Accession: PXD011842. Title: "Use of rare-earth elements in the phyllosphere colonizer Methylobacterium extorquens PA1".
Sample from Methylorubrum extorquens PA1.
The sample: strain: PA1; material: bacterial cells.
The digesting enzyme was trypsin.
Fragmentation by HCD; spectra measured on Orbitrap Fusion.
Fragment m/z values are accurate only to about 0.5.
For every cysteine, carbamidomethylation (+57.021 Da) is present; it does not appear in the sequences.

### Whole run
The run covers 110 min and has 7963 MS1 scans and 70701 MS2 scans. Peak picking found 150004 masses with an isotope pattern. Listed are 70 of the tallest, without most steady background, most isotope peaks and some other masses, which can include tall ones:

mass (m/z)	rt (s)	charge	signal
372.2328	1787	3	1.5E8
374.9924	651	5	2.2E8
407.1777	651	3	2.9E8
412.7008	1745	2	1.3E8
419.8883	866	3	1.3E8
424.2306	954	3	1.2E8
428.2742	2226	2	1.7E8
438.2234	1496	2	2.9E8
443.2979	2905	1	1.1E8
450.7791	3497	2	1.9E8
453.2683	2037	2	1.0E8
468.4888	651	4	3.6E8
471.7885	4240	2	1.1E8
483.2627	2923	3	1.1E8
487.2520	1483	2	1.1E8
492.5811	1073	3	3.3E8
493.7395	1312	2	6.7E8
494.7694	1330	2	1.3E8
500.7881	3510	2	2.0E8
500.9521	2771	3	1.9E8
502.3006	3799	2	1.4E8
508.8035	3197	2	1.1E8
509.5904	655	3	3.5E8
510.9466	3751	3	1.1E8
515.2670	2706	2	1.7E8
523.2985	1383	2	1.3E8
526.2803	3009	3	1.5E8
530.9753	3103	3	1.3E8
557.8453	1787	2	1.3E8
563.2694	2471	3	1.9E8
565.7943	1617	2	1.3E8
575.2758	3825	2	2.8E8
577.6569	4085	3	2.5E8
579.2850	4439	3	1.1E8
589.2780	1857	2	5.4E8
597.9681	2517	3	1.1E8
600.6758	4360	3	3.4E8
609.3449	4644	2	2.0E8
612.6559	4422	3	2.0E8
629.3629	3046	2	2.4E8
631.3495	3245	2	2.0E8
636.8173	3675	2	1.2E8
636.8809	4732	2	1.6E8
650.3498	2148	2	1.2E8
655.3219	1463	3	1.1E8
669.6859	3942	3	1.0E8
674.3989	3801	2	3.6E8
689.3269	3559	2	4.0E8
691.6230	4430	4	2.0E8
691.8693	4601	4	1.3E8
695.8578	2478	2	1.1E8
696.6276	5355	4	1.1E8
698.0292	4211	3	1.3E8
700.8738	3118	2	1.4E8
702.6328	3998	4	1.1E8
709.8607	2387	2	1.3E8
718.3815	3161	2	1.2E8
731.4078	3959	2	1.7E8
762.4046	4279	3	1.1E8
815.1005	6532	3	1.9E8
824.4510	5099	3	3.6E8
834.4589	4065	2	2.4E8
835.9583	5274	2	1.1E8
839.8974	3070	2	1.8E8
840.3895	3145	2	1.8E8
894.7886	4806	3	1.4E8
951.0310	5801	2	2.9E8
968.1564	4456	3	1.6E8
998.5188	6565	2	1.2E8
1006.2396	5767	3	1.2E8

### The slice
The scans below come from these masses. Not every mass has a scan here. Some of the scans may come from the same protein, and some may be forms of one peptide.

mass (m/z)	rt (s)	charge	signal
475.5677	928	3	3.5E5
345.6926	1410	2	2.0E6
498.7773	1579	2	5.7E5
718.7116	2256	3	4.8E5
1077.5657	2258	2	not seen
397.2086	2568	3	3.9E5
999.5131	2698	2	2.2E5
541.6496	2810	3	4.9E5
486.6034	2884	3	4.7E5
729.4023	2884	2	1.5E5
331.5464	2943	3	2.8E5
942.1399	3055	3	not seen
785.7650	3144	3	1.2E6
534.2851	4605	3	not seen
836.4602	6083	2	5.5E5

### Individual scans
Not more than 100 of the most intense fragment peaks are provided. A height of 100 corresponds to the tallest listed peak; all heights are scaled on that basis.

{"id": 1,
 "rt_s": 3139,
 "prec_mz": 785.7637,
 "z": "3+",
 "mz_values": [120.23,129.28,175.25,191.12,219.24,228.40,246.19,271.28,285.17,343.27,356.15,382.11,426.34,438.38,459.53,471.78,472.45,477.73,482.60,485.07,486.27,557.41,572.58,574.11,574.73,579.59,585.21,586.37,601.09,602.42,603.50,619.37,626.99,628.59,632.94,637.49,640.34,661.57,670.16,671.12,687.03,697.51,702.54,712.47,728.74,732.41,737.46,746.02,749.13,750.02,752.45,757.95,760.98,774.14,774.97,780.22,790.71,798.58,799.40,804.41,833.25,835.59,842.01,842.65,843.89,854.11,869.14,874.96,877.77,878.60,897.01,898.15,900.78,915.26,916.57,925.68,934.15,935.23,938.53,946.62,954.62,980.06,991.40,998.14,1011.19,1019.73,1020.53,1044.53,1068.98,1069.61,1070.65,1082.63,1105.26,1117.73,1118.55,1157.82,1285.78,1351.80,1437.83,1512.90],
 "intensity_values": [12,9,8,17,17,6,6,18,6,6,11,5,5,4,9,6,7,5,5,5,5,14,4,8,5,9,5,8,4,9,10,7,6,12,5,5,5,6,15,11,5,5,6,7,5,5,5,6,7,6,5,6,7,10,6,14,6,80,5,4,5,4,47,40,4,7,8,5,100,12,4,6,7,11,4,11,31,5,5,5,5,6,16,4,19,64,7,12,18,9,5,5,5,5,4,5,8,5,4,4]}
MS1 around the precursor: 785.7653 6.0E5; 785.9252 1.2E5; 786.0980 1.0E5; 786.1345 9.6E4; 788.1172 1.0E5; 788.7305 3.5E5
Plausible peptides: {"AFVGNLASPGRPAGGSTITQQVVK": 0.99}
What each peak is: {"120.23": "F immonium", "191.12": "a(2)", "219.24": "b(2)", "246.19": "y(2)", "602.42": "b(6)", "702.54": "y(6)", "798.58": "y(16)(2+)", "842.01": "y(17)(2+)", "877.77": "y(18)(2+)", "916.57": "y(8)", "934.15": "y(19)(2+)", "991.40": "y(20)(2+)", "1019.73": "y(21)(2+)", "1068.98": "y(22)(2+)", "1105.26": "b(23)(2+)", "1117.73": "y(11)", "1118.55": "y(11) iso1", "1285.78": "y(13)"}

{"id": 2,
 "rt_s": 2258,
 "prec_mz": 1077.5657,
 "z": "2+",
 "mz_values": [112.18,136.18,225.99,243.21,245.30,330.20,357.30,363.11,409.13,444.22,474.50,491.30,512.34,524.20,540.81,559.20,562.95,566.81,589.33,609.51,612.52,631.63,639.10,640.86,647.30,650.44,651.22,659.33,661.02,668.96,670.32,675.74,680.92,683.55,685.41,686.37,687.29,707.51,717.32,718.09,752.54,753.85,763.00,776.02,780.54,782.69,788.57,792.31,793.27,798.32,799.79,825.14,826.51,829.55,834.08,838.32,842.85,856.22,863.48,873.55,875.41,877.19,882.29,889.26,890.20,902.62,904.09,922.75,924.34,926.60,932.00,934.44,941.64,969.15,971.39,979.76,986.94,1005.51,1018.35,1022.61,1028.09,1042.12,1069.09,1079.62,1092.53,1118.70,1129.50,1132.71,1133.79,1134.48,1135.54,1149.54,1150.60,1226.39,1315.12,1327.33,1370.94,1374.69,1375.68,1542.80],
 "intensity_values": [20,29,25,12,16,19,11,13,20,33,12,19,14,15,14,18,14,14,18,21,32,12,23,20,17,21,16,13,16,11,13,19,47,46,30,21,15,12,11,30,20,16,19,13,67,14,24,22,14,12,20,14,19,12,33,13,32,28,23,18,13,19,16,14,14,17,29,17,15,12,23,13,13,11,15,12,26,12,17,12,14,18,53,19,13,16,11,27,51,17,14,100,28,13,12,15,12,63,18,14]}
Plausible peptides: {"RIEAAAPAPEPAAEPAPAPEAK": 0.95}
What each peak is: {"444.22": "y(4)", "612.52": "y(6) or b(6)", "683.55": "y(7)", "752.54": "a(8)", "780.54": "y(8) or b(8)", "834.08": "y(18)-H2O(2+)", "842.85": "y(18)(2+)", "1374.69": "y(14)", "1375.68": "y(14) iso1", "1542.80": "y(16) or b(16)"}

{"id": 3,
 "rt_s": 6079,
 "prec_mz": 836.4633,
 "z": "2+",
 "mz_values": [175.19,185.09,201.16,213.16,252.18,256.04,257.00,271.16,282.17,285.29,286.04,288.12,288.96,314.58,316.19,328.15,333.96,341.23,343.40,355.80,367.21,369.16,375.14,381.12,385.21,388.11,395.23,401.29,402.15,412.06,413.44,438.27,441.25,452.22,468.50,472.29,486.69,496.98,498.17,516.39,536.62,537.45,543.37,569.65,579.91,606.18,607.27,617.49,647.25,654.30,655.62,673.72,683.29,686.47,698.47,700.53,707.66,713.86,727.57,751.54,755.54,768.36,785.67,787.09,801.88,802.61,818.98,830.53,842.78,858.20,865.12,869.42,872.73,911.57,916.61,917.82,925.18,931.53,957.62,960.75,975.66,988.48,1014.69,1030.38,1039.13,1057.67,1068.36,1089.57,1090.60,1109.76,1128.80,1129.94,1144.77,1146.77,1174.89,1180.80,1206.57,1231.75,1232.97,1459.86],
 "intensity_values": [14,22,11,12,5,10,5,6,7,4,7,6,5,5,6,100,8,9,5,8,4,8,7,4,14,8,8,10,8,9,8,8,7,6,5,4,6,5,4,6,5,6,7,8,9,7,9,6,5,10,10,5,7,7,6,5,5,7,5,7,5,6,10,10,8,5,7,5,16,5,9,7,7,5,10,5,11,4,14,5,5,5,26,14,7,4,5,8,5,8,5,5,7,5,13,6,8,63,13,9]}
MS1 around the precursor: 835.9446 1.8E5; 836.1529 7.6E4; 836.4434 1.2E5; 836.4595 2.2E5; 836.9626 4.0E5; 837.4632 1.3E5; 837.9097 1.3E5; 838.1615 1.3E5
Plausible peptides: {"VLDIGCGDGSLLALLR": 0.99}
What each peak is: {"175.19": "y(1)", "185.09": "a(2)", "213.16": "b(2)", "288.12": "y(2)", "328.15": "b(3)", "401.29": "y(3)", "413.44": "a(4)", "441.25": "b(4)", "472.29": "y(4)", "785.67": "y(7)", "787.09": "y(15)(2+)", "830.53": "b(8)", "842.78": "y(8)", "869.42": "b(9)-H2O", "957.62": "y(9)", "1014.69": "y(10)", "1174.89": "y(11)", "1231.75": "y(12)", "1459.86": "y(14)"}

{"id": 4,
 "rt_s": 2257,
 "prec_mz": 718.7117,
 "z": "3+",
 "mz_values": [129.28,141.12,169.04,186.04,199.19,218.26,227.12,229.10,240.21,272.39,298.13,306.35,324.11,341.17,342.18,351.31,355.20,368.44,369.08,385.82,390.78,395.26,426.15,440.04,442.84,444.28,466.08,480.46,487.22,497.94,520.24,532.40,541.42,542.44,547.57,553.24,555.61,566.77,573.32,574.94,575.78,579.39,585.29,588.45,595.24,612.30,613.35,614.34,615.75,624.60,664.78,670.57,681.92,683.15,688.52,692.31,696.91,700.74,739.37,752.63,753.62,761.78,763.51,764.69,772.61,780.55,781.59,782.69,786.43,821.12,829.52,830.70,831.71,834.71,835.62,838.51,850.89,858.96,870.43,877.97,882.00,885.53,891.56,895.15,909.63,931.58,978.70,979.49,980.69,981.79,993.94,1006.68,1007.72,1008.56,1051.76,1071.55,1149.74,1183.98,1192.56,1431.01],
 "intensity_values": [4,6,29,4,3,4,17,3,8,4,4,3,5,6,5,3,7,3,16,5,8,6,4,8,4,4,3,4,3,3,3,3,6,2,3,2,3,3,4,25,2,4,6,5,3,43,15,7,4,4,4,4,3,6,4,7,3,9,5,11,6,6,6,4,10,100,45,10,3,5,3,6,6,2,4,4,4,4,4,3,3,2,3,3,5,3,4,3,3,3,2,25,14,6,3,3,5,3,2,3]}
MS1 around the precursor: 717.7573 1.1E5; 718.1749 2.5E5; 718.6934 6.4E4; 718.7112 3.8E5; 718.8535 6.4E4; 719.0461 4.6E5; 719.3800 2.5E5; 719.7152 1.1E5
Plausible peptides: {"RIEAAAPAPEPAAEPAPAPEAK": 0.98}
What each peak is: {"218.26": "y(2)", "390.78": "b(8)(2+) or y(8)(2+)", "444.28": "y(4)", "541.42": "b(5)", "542.44": "b(5) iso1", "574.94": "y(12)(2+)", "612.30": "y(6) or b(6)", "752.63": "a(8)", "780.55": "y(8) or b(8)", "891.56": "y(9)-H2O", "909.63": "y(9)", "1006.68": "b(10)", "1007.72": "b(10) iso1", "1051.76": "y(11)"}

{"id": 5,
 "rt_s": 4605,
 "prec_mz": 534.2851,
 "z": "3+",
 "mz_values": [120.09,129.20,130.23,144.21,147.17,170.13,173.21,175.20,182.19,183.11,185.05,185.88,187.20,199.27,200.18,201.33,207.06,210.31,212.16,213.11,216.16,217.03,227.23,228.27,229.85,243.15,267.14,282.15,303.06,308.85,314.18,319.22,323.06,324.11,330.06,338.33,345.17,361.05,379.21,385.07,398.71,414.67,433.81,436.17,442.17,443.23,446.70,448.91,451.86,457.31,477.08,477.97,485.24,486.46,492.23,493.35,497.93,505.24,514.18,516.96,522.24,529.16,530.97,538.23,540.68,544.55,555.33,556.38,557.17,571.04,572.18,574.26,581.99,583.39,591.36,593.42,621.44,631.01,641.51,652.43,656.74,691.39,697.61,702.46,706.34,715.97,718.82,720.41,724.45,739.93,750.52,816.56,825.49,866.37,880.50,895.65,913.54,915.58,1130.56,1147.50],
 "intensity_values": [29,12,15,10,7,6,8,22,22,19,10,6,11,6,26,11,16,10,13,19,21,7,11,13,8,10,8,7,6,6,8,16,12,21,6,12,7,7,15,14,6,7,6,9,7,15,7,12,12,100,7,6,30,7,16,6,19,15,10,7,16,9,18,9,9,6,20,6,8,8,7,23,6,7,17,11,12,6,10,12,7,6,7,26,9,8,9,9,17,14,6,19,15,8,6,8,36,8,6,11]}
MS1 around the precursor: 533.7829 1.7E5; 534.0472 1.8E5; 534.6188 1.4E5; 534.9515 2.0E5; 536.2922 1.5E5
Plausible peptides: {"QVIISFPNFGHWR": 0.99}
What each peak is: {"120.09": "F immonium", "175.20": "y(1)", "200.18": "a(2)", "228.27": "b(2)", "457.31": "y(7)(2+)", "530.97": "y(8)(2+)", "555.33": "y(4)", "556.38": "y(4) iso1", "574.26": "y(9)(2+)", "631.01": "y(10)(2+)", "702.46": "y(5)", "816.56": "y(6)", "913.54": "y(7)", "1130.56": "y(9)-NH3"}

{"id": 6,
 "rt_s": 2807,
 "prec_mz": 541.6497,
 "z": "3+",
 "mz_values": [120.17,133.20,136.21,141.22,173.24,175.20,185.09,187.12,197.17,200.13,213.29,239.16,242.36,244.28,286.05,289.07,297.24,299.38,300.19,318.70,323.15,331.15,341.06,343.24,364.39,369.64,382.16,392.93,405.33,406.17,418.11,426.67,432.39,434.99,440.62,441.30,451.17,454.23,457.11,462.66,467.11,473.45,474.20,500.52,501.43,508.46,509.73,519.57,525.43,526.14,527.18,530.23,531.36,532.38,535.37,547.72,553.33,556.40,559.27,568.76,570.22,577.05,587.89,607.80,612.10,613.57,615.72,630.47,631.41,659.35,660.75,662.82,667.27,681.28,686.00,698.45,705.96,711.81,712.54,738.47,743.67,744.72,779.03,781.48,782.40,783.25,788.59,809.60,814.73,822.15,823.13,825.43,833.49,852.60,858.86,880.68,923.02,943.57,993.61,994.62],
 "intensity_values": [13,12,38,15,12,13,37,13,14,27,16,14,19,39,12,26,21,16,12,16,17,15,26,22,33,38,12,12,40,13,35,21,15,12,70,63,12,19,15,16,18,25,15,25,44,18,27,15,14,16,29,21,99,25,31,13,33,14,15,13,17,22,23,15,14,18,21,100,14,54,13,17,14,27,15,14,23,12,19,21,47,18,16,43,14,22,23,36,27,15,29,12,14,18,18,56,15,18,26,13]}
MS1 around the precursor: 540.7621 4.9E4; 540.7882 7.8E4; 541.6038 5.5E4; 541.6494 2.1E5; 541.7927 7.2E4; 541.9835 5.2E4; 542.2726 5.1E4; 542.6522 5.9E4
Plausible peptides: {"VRPTVQGAAIVLENR": 0.99}
What each peak is: {"175.20": "y(1)", "289.07": "y(2)", "369.64": "b(7)(2+)", "405.33": "b(8)(2+)", "418.11": "y(3)", "440.62": "b(9)(2+)", "531.36": "y(4)", "532.38": "y(4) iso1", "553.33": "b(5)", "630.47": "y(5)", "631.41": "y(5) iso1", "738.47": "b(7)", "743.67": "y(6)", "744.72": "y(6) iso1", "809.60": "b(8)", "880.68": "b(9)", "993.61": "b(10)", "994.62": "b(10) iso1"}

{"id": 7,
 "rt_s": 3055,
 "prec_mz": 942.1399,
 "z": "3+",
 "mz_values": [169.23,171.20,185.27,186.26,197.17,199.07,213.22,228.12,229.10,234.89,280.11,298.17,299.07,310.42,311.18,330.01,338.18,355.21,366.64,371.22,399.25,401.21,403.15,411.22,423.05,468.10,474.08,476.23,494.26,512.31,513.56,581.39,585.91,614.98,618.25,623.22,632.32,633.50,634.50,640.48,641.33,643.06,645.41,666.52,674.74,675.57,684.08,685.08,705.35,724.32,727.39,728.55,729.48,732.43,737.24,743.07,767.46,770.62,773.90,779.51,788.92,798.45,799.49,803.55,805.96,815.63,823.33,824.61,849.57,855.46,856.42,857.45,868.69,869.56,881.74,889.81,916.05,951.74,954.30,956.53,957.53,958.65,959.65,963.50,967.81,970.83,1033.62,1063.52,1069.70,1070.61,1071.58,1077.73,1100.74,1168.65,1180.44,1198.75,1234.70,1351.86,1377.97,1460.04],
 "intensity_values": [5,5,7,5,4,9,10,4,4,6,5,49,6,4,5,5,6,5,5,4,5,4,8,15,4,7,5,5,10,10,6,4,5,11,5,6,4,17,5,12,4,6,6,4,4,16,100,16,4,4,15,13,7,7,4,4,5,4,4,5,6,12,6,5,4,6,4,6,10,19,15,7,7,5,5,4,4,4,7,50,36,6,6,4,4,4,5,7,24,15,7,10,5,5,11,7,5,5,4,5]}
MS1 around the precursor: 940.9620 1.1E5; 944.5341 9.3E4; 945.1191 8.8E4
Plausible peptides: unassigned

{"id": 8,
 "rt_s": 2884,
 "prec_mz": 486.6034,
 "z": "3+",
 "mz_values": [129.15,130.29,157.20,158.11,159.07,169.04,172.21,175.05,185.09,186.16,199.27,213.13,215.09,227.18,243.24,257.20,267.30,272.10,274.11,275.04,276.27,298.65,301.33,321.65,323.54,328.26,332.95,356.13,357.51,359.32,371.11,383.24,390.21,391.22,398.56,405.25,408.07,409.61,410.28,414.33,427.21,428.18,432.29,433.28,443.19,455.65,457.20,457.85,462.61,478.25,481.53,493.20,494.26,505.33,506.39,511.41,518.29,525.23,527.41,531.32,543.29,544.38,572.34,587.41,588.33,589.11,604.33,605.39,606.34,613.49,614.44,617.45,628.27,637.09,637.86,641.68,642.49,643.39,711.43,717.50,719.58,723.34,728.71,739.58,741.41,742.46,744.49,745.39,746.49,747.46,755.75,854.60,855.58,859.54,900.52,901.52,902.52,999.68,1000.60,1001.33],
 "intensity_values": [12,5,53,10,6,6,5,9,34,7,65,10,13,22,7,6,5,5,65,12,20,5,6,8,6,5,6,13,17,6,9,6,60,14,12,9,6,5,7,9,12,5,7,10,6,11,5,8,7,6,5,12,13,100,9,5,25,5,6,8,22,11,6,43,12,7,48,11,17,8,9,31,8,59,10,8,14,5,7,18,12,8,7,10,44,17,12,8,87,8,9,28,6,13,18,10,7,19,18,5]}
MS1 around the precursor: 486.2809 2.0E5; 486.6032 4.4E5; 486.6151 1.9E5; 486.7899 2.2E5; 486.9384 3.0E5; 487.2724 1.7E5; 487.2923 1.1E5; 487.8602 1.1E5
Plausible peptides: {"VGKIEDVLVDGTGR": 0.99}
What each peak is: {"129.15": "a(2)", "157.20": "b(2)", "257.20": "a(3)", "267.30": "b(3)-H2O", "359.32": "y(7)(2+)", "390.21": "y(4)", "391.22": "y(4) iso1", "505.33": "y(5)", "506.39": "y(5) iso1", "527.41": "b(5)", "587.41": "y(11)(2+)", "604.33": "y(6)", "605.39": "y(6) iso1", "642.49": "b(6) or b(13)(2+)", "717.50": "y(7)", "741.41": "b(7)", "742.46": "b(7) iso1", "854.60": "b(8)", "855.58": "b(8) iso1"}

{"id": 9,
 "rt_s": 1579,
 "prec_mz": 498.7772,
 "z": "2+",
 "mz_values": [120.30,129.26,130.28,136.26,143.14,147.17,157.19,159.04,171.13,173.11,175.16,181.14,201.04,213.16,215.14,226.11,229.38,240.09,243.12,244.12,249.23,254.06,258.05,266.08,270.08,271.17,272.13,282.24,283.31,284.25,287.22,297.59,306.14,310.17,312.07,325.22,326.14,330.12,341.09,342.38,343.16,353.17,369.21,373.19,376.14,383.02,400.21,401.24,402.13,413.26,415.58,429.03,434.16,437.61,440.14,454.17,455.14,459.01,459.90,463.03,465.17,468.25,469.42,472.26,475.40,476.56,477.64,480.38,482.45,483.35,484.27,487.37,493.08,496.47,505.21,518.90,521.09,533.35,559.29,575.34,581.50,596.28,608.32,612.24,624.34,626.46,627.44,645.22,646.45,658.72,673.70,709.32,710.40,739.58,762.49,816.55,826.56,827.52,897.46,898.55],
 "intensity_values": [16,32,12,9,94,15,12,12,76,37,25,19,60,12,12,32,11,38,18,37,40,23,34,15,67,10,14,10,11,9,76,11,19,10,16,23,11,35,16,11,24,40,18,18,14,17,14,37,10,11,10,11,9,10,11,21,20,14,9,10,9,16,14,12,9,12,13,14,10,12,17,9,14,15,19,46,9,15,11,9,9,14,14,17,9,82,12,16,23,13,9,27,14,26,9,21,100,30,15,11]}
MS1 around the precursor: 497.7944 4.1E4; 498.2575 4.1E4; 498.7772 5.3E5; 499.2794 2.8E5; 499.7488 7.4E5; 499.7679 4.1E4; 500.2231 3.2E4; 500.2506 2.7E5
Plausible peptides: {"VASLEPGPAR": 0.99}
What each peak is: {"143.14": "a(2)", "157.19": "y(1)-H2O", "171.13": "b(2)", "175.16": "y(1)", "240.09": "b(3)-H2O", "249.23": "y(5)(2+)", "258.05": "b(3)", "325.22": "y(3)-H2O", "343.16": "y(3)", "353.17": "b(4)-H2O", "400.21": "y(4)", "626.46": "y(6)", "627.44": "y(6) iso1", "739.58": "y(7)", "826.56": "y(8)", "827.52": "y(8) iso1", "897.46": "y(9)", "898.55": "y(9) iso1"}

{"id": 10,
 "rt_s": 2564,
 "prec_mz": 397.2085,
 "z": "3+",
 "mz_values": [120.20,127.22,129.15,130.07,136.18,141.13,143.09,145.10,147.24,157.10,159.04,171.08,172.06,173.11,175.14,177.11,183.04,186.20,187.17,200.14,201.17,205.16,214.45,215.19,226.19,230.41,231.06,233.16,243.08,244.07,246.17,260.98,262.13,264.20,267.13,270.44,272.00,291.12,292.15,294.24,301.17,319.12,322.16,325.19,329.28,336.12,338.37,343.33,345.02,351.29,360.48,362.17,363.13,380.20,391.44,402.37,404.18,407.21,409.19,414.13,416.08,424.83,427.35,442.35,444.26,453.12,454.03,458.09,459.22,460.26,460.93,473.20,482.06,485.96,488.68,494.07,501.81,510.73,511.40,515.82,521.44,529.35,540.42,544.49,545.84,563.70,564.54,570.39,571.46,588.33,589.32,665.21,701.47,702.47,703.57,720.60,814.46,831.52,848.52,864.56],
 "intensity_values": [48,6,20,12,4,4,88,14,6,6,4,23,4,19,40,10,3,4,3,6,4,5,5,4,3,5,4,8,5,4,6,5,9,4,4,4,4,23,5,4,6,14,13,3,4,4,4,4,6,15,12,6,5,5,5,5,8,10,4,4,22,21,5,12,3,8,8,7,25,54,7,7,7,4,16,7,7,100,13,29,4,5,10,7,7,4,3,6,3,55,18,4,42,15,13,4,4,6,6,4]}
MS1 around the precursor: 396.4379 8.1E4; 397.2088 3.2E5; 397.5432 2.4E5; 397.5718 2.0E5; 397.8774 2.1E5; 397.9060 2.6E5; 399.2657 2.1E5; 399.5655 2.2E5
Plausible peptides: {"VAGGGFIEHFR": 0.99}
What each peak is: {"120.20": "F immonium", "143.09": "a(2)", "171.08": "b(2)", "175.14": "y(1)", "200.14": "a(3)", "267.13": "b(4)-H2O", "322.16": "y(2)", "351.29": "y(5)(2+)", "424.83": "y(6)(2+)", "459.22": "y(3)", "510.73": "y(9)(2+)", "588.33": "y(4)", "589.32": "y(4) iso1", "701.47": "y(5)", "702.47": "y(5) iso1", "848.52": "y(6)"}

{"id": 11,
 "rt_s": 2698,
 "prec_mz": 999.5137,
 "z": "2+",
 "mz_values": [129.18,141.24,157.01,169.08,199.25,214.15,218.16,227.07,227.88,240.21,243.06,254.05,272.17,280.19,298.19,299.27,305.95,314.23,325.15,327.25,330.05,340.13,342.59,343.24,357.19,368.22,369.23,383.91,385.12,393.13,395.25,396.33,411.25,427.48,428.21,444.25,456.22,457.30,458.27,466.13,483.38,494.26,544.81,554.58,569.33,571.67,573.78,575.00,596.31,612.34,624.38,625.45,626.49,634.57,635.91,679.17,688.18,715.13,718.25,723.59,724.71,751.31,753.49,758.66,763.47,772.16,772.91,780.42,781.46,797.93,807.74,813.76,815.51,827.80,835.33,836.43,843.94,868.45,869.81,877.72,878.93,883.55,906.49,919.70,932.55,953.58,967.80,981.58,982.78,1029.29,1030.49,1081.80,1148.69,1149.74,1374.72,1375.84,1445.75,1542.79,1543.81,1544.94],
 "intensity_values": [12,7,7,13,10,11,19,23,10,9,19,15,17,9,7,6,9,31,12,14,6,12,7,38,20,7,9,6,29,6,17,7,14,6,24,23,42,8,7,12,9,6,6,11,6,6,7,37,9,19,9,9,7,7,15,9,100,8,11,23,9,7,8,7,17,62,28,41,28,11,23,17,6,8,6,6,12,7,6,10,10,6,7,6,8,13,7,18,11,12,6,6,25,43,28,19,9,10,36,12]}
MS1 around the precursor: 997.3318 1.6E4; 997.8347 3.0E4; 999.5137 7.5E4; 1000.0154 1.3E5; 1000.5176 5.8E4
Compared with scan 4, this peptide measures about 156.10 Da lighter. Shared peaks include scan 4's y(2), y(4) and y(12)(2+). Shifted by that mass: that scan's b(5) to 385.12 (b(4) here).
Plausible peptides: {"IEAAAPAPEPAAEPAPAPEAK": 0.99}
What each peak is: {"129.18": "y(1)-H2O", "218.16": "y(2)", "243.06": "b(2)", "314.23": "b(3)", "357.19": "a(4)", "368.22": "b(4)-NH3", "385.12": "b(4)", "428.21": "a(5)", "444.25": "y(4)", "456.22": "b(5)", "457.30": "b(5) iso1", "575.00": "y(12)(2+)", "596.31": "a(7)", "612.34": "y(6)", "624.38": "b(7)", "688.18": "y(14)(2+)", "723.59": "y(15)(2+)", "772.16": "y(16)(2+)", "780.42": "y(8)", "1148.69": "y(12)", "1374.72": "y(14)", "1375.84": "y(14) iso1", "1445.75": "y(15)", "1542.79": "y(16)"}

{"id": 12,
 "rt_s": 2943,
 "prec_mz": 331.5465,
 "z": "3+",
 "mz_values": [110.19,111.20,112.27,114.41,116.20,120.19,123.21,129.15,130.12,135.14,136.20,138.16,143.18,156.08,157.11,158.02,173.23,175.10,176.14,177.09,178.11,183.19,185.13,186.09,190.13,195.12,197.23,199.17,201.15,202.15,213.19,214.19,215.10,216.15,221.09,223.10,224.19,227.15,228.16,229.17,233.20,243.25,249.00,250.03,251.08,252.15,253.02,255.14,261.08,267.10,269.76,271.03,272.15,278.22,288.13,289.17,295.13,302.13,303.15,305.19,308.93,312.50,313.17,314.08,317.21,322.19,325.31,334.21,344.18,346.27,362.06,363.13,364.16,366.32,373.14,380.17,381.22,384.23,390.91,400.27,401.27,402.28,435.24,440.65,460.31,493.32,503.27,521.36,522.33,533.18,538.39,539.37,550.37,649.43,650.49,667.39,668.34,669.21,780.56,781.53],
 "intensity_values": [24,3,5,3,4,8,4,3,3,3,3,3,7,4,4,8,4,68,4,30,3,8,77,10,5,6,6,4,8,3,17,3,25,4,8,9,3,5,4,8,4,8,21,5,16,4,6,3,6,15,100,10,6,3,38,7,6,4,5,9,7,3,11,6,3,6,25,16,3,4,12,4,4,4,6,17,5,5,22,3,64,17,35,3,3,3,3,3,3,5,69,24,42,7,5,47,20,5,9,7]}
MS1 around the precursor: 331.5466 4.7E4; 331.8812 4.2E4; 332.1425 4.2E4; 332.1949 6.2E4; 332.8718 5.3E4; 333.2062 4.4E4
Plausible peptides: {"IVLEHLLR": 0.99}
What each peak is: {"110.19": "H immonium", "158.02": "y(1)-NH3", "175.10": "y(1)", "185.13": "a(2)", "195.12": "b(2)-H2O", "213.19": "b(2)", "269.76": "y(4)(2+)", "288.13": "y(2)", "325.31": "y(5)-H2O(2+)", "334.21": "y(5)(2+)", "390.91": "y(6)(2+)", "401.27": "y(3)", "402.28": "y(3) iso1", "538.39": "y(4)", "539.37": "y(4) iso1", "667.39": "y(5)", "668.34": "y(5) iso1", "780.56": "y(6)"}

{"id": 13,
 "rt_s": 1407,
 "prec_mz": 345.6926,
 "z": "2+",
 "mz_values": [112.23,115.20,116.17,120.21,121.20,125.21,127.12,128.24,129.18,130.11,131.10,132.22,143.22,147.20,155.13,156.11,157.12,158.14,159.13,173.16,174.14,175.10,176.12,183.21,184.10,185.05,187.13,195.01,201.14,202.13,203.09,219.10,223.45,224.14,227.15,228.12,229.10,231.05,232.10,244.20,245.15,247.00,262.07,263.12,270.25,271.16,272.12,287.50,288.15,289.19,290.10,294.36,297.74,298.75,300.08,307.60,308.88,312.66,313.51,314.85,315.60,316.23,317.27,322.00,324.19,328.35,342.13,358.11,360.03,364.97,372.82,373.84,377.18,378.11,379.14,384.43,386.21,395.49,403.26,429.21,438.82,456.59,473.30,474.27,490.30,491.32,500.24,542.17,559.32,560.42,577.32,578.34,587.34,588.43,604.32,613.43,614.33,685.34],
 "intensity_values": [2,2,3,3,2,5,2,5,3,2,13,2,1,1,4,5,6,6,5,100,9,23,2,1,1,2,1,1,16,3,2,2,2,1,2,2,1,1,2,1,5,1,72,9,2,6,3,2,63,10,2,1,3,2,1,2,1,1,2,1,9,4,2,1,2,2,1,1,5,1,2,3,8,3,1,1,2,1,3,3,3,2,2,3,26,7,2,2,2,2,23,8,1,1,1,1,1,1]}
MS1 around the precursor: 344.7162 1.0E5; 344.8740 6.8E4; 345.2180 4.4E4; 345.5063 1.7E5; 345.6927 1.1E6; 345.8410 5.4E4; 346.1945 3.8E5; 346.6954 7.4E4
Plausible peptides: {"TAKGADK": 0.30}
What each peak is: {"155.13": "b(2)-H2O", "173.16": "b(2)", "245.15": "y(2)-NH3", "262.07": "y(2)", "316.23": "y(3)-NH3", "429.21": "b(5)"}

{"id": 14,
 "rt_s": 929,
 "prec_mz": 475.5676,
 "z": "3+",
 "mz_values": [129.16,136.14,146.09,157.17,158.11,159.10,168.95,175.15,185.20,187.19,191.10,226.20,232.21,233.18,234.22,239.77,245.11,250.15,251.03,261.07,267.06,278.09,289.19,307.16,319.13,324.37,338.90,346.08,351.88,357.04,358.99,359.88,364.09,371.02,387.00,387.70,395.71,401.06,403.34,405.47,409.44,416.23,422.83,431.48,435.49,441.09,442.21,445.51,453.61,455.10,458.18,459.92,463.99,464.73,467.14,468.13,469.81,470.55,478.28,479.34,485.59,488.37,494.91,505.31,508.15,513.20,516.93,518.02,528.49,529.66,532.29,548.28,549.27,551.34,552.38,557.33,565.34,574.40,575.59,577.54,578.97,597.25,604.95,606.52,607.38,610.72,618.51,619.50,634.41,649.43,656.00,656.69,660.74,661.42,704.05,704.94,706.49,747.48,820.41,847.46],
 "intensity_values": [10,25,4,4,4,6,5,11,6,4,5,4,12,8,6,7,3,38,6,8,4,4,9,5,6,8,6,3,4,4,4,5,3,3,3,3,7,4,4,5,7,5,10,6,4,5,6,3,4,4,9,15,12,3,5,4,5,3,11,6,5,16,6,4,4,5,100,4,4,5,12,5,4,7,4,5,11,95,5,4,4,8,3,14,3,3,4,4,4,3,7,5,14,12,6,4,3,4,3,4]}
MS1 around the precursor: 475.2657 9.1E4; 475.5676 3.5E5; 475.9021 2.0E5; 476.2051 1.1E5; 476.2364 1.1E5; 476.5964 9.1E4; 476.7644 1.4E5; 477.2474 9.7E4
Plausible peptides: {"NYDGGGSGATTIRR": 0.98}
What each peak is: {"136.14": "Y immonium", "175.15": "y(1)", "250.15": "a(2)", "278.09": "b(2)", "459.92": "y(9)(2+)", "488.37": "y(10)(2+)", "516.93": "y(11)(2+)", "565.34": "y(12)-H2O(2+)", "574.40": "y(12)(2+)"}

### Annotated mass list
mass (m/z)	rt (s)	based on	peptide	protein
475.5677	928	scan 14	NYDGGGSGATTIRR	Transglycosylase domain-containing protein (A0AAX3WIC6)
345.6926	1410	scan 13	TAKGADK (only a guess)	Transglycosylase domain-containing protein (A0AAX3WIC6), if the peptide is right
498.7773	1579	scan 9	VASLEPGPAR	Transglycosylase domain-containing protein (A0AAX3WIC6)
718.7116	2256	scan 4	RIEAAAPAPEPAAEPAPAPEAK	Transglycosylase domain-containing protein (A0AAX3WIC6)
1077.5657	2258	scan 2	RIEAAAPAPEPAAEPAPAPEAK	Transglycosylase domain-containing protein (A0AAX3WIC6)
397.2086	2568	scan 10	VAGGGFIEHFR	Transglycosylase domain-containing protein (A0AAX3WIC6)
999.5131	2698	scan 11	IEAAAPAPEPAAEPAPAPEAK	Transglycosylase domain-containing protein (A0AAX3WIC6)
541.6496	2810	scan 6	VRPTVQGAAIVLENR	Transglycosylase domain-containing protein (A0AAX3WIC6)
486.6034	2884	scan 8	VGKIEDVLVDGTGR	Photosystem reaction center subunit H (A0A1S1P0L6)
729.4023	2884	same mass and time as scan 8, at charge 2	VGKIEDVLVDGTGR	Photosystem reaction center subunit H (A0A1S1P0L6)
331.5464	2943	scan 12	IVLEHLLR	metW
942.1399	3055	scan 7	not assigned	-
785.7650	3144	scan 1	AFVGNLASPGRPAGGSTITQQVVK	Transglycosylase domain-containing protein (A0AAX3WIC6)
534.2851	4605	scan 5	QVIISFPNFGHWR	metW
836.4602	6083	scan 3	VLDIGCGDGSLLALLR	metW

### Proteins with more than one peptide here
- Scans 1, 2, 4, 6, 9, 10, 11 and 14: 7 peptides of Transglycosylase domain-containing protein (KEC54_07045, A0AAX3WIC6, Methylorubrum extorquens). These scans cover residues 198-221, 427-448, 512-521, 547-561, 633-646 and 875-885 of its 1017 residues. Scan 13 may belong here too.
- Scans 3, 5 and 12: 3 peptides of Methionine biosynthesis protein MetW (metW, A0AAX3WK66, Methylorubrum extorquens). These scans cover residues 44-59, 120-127 and 131-143 of its 229 residues.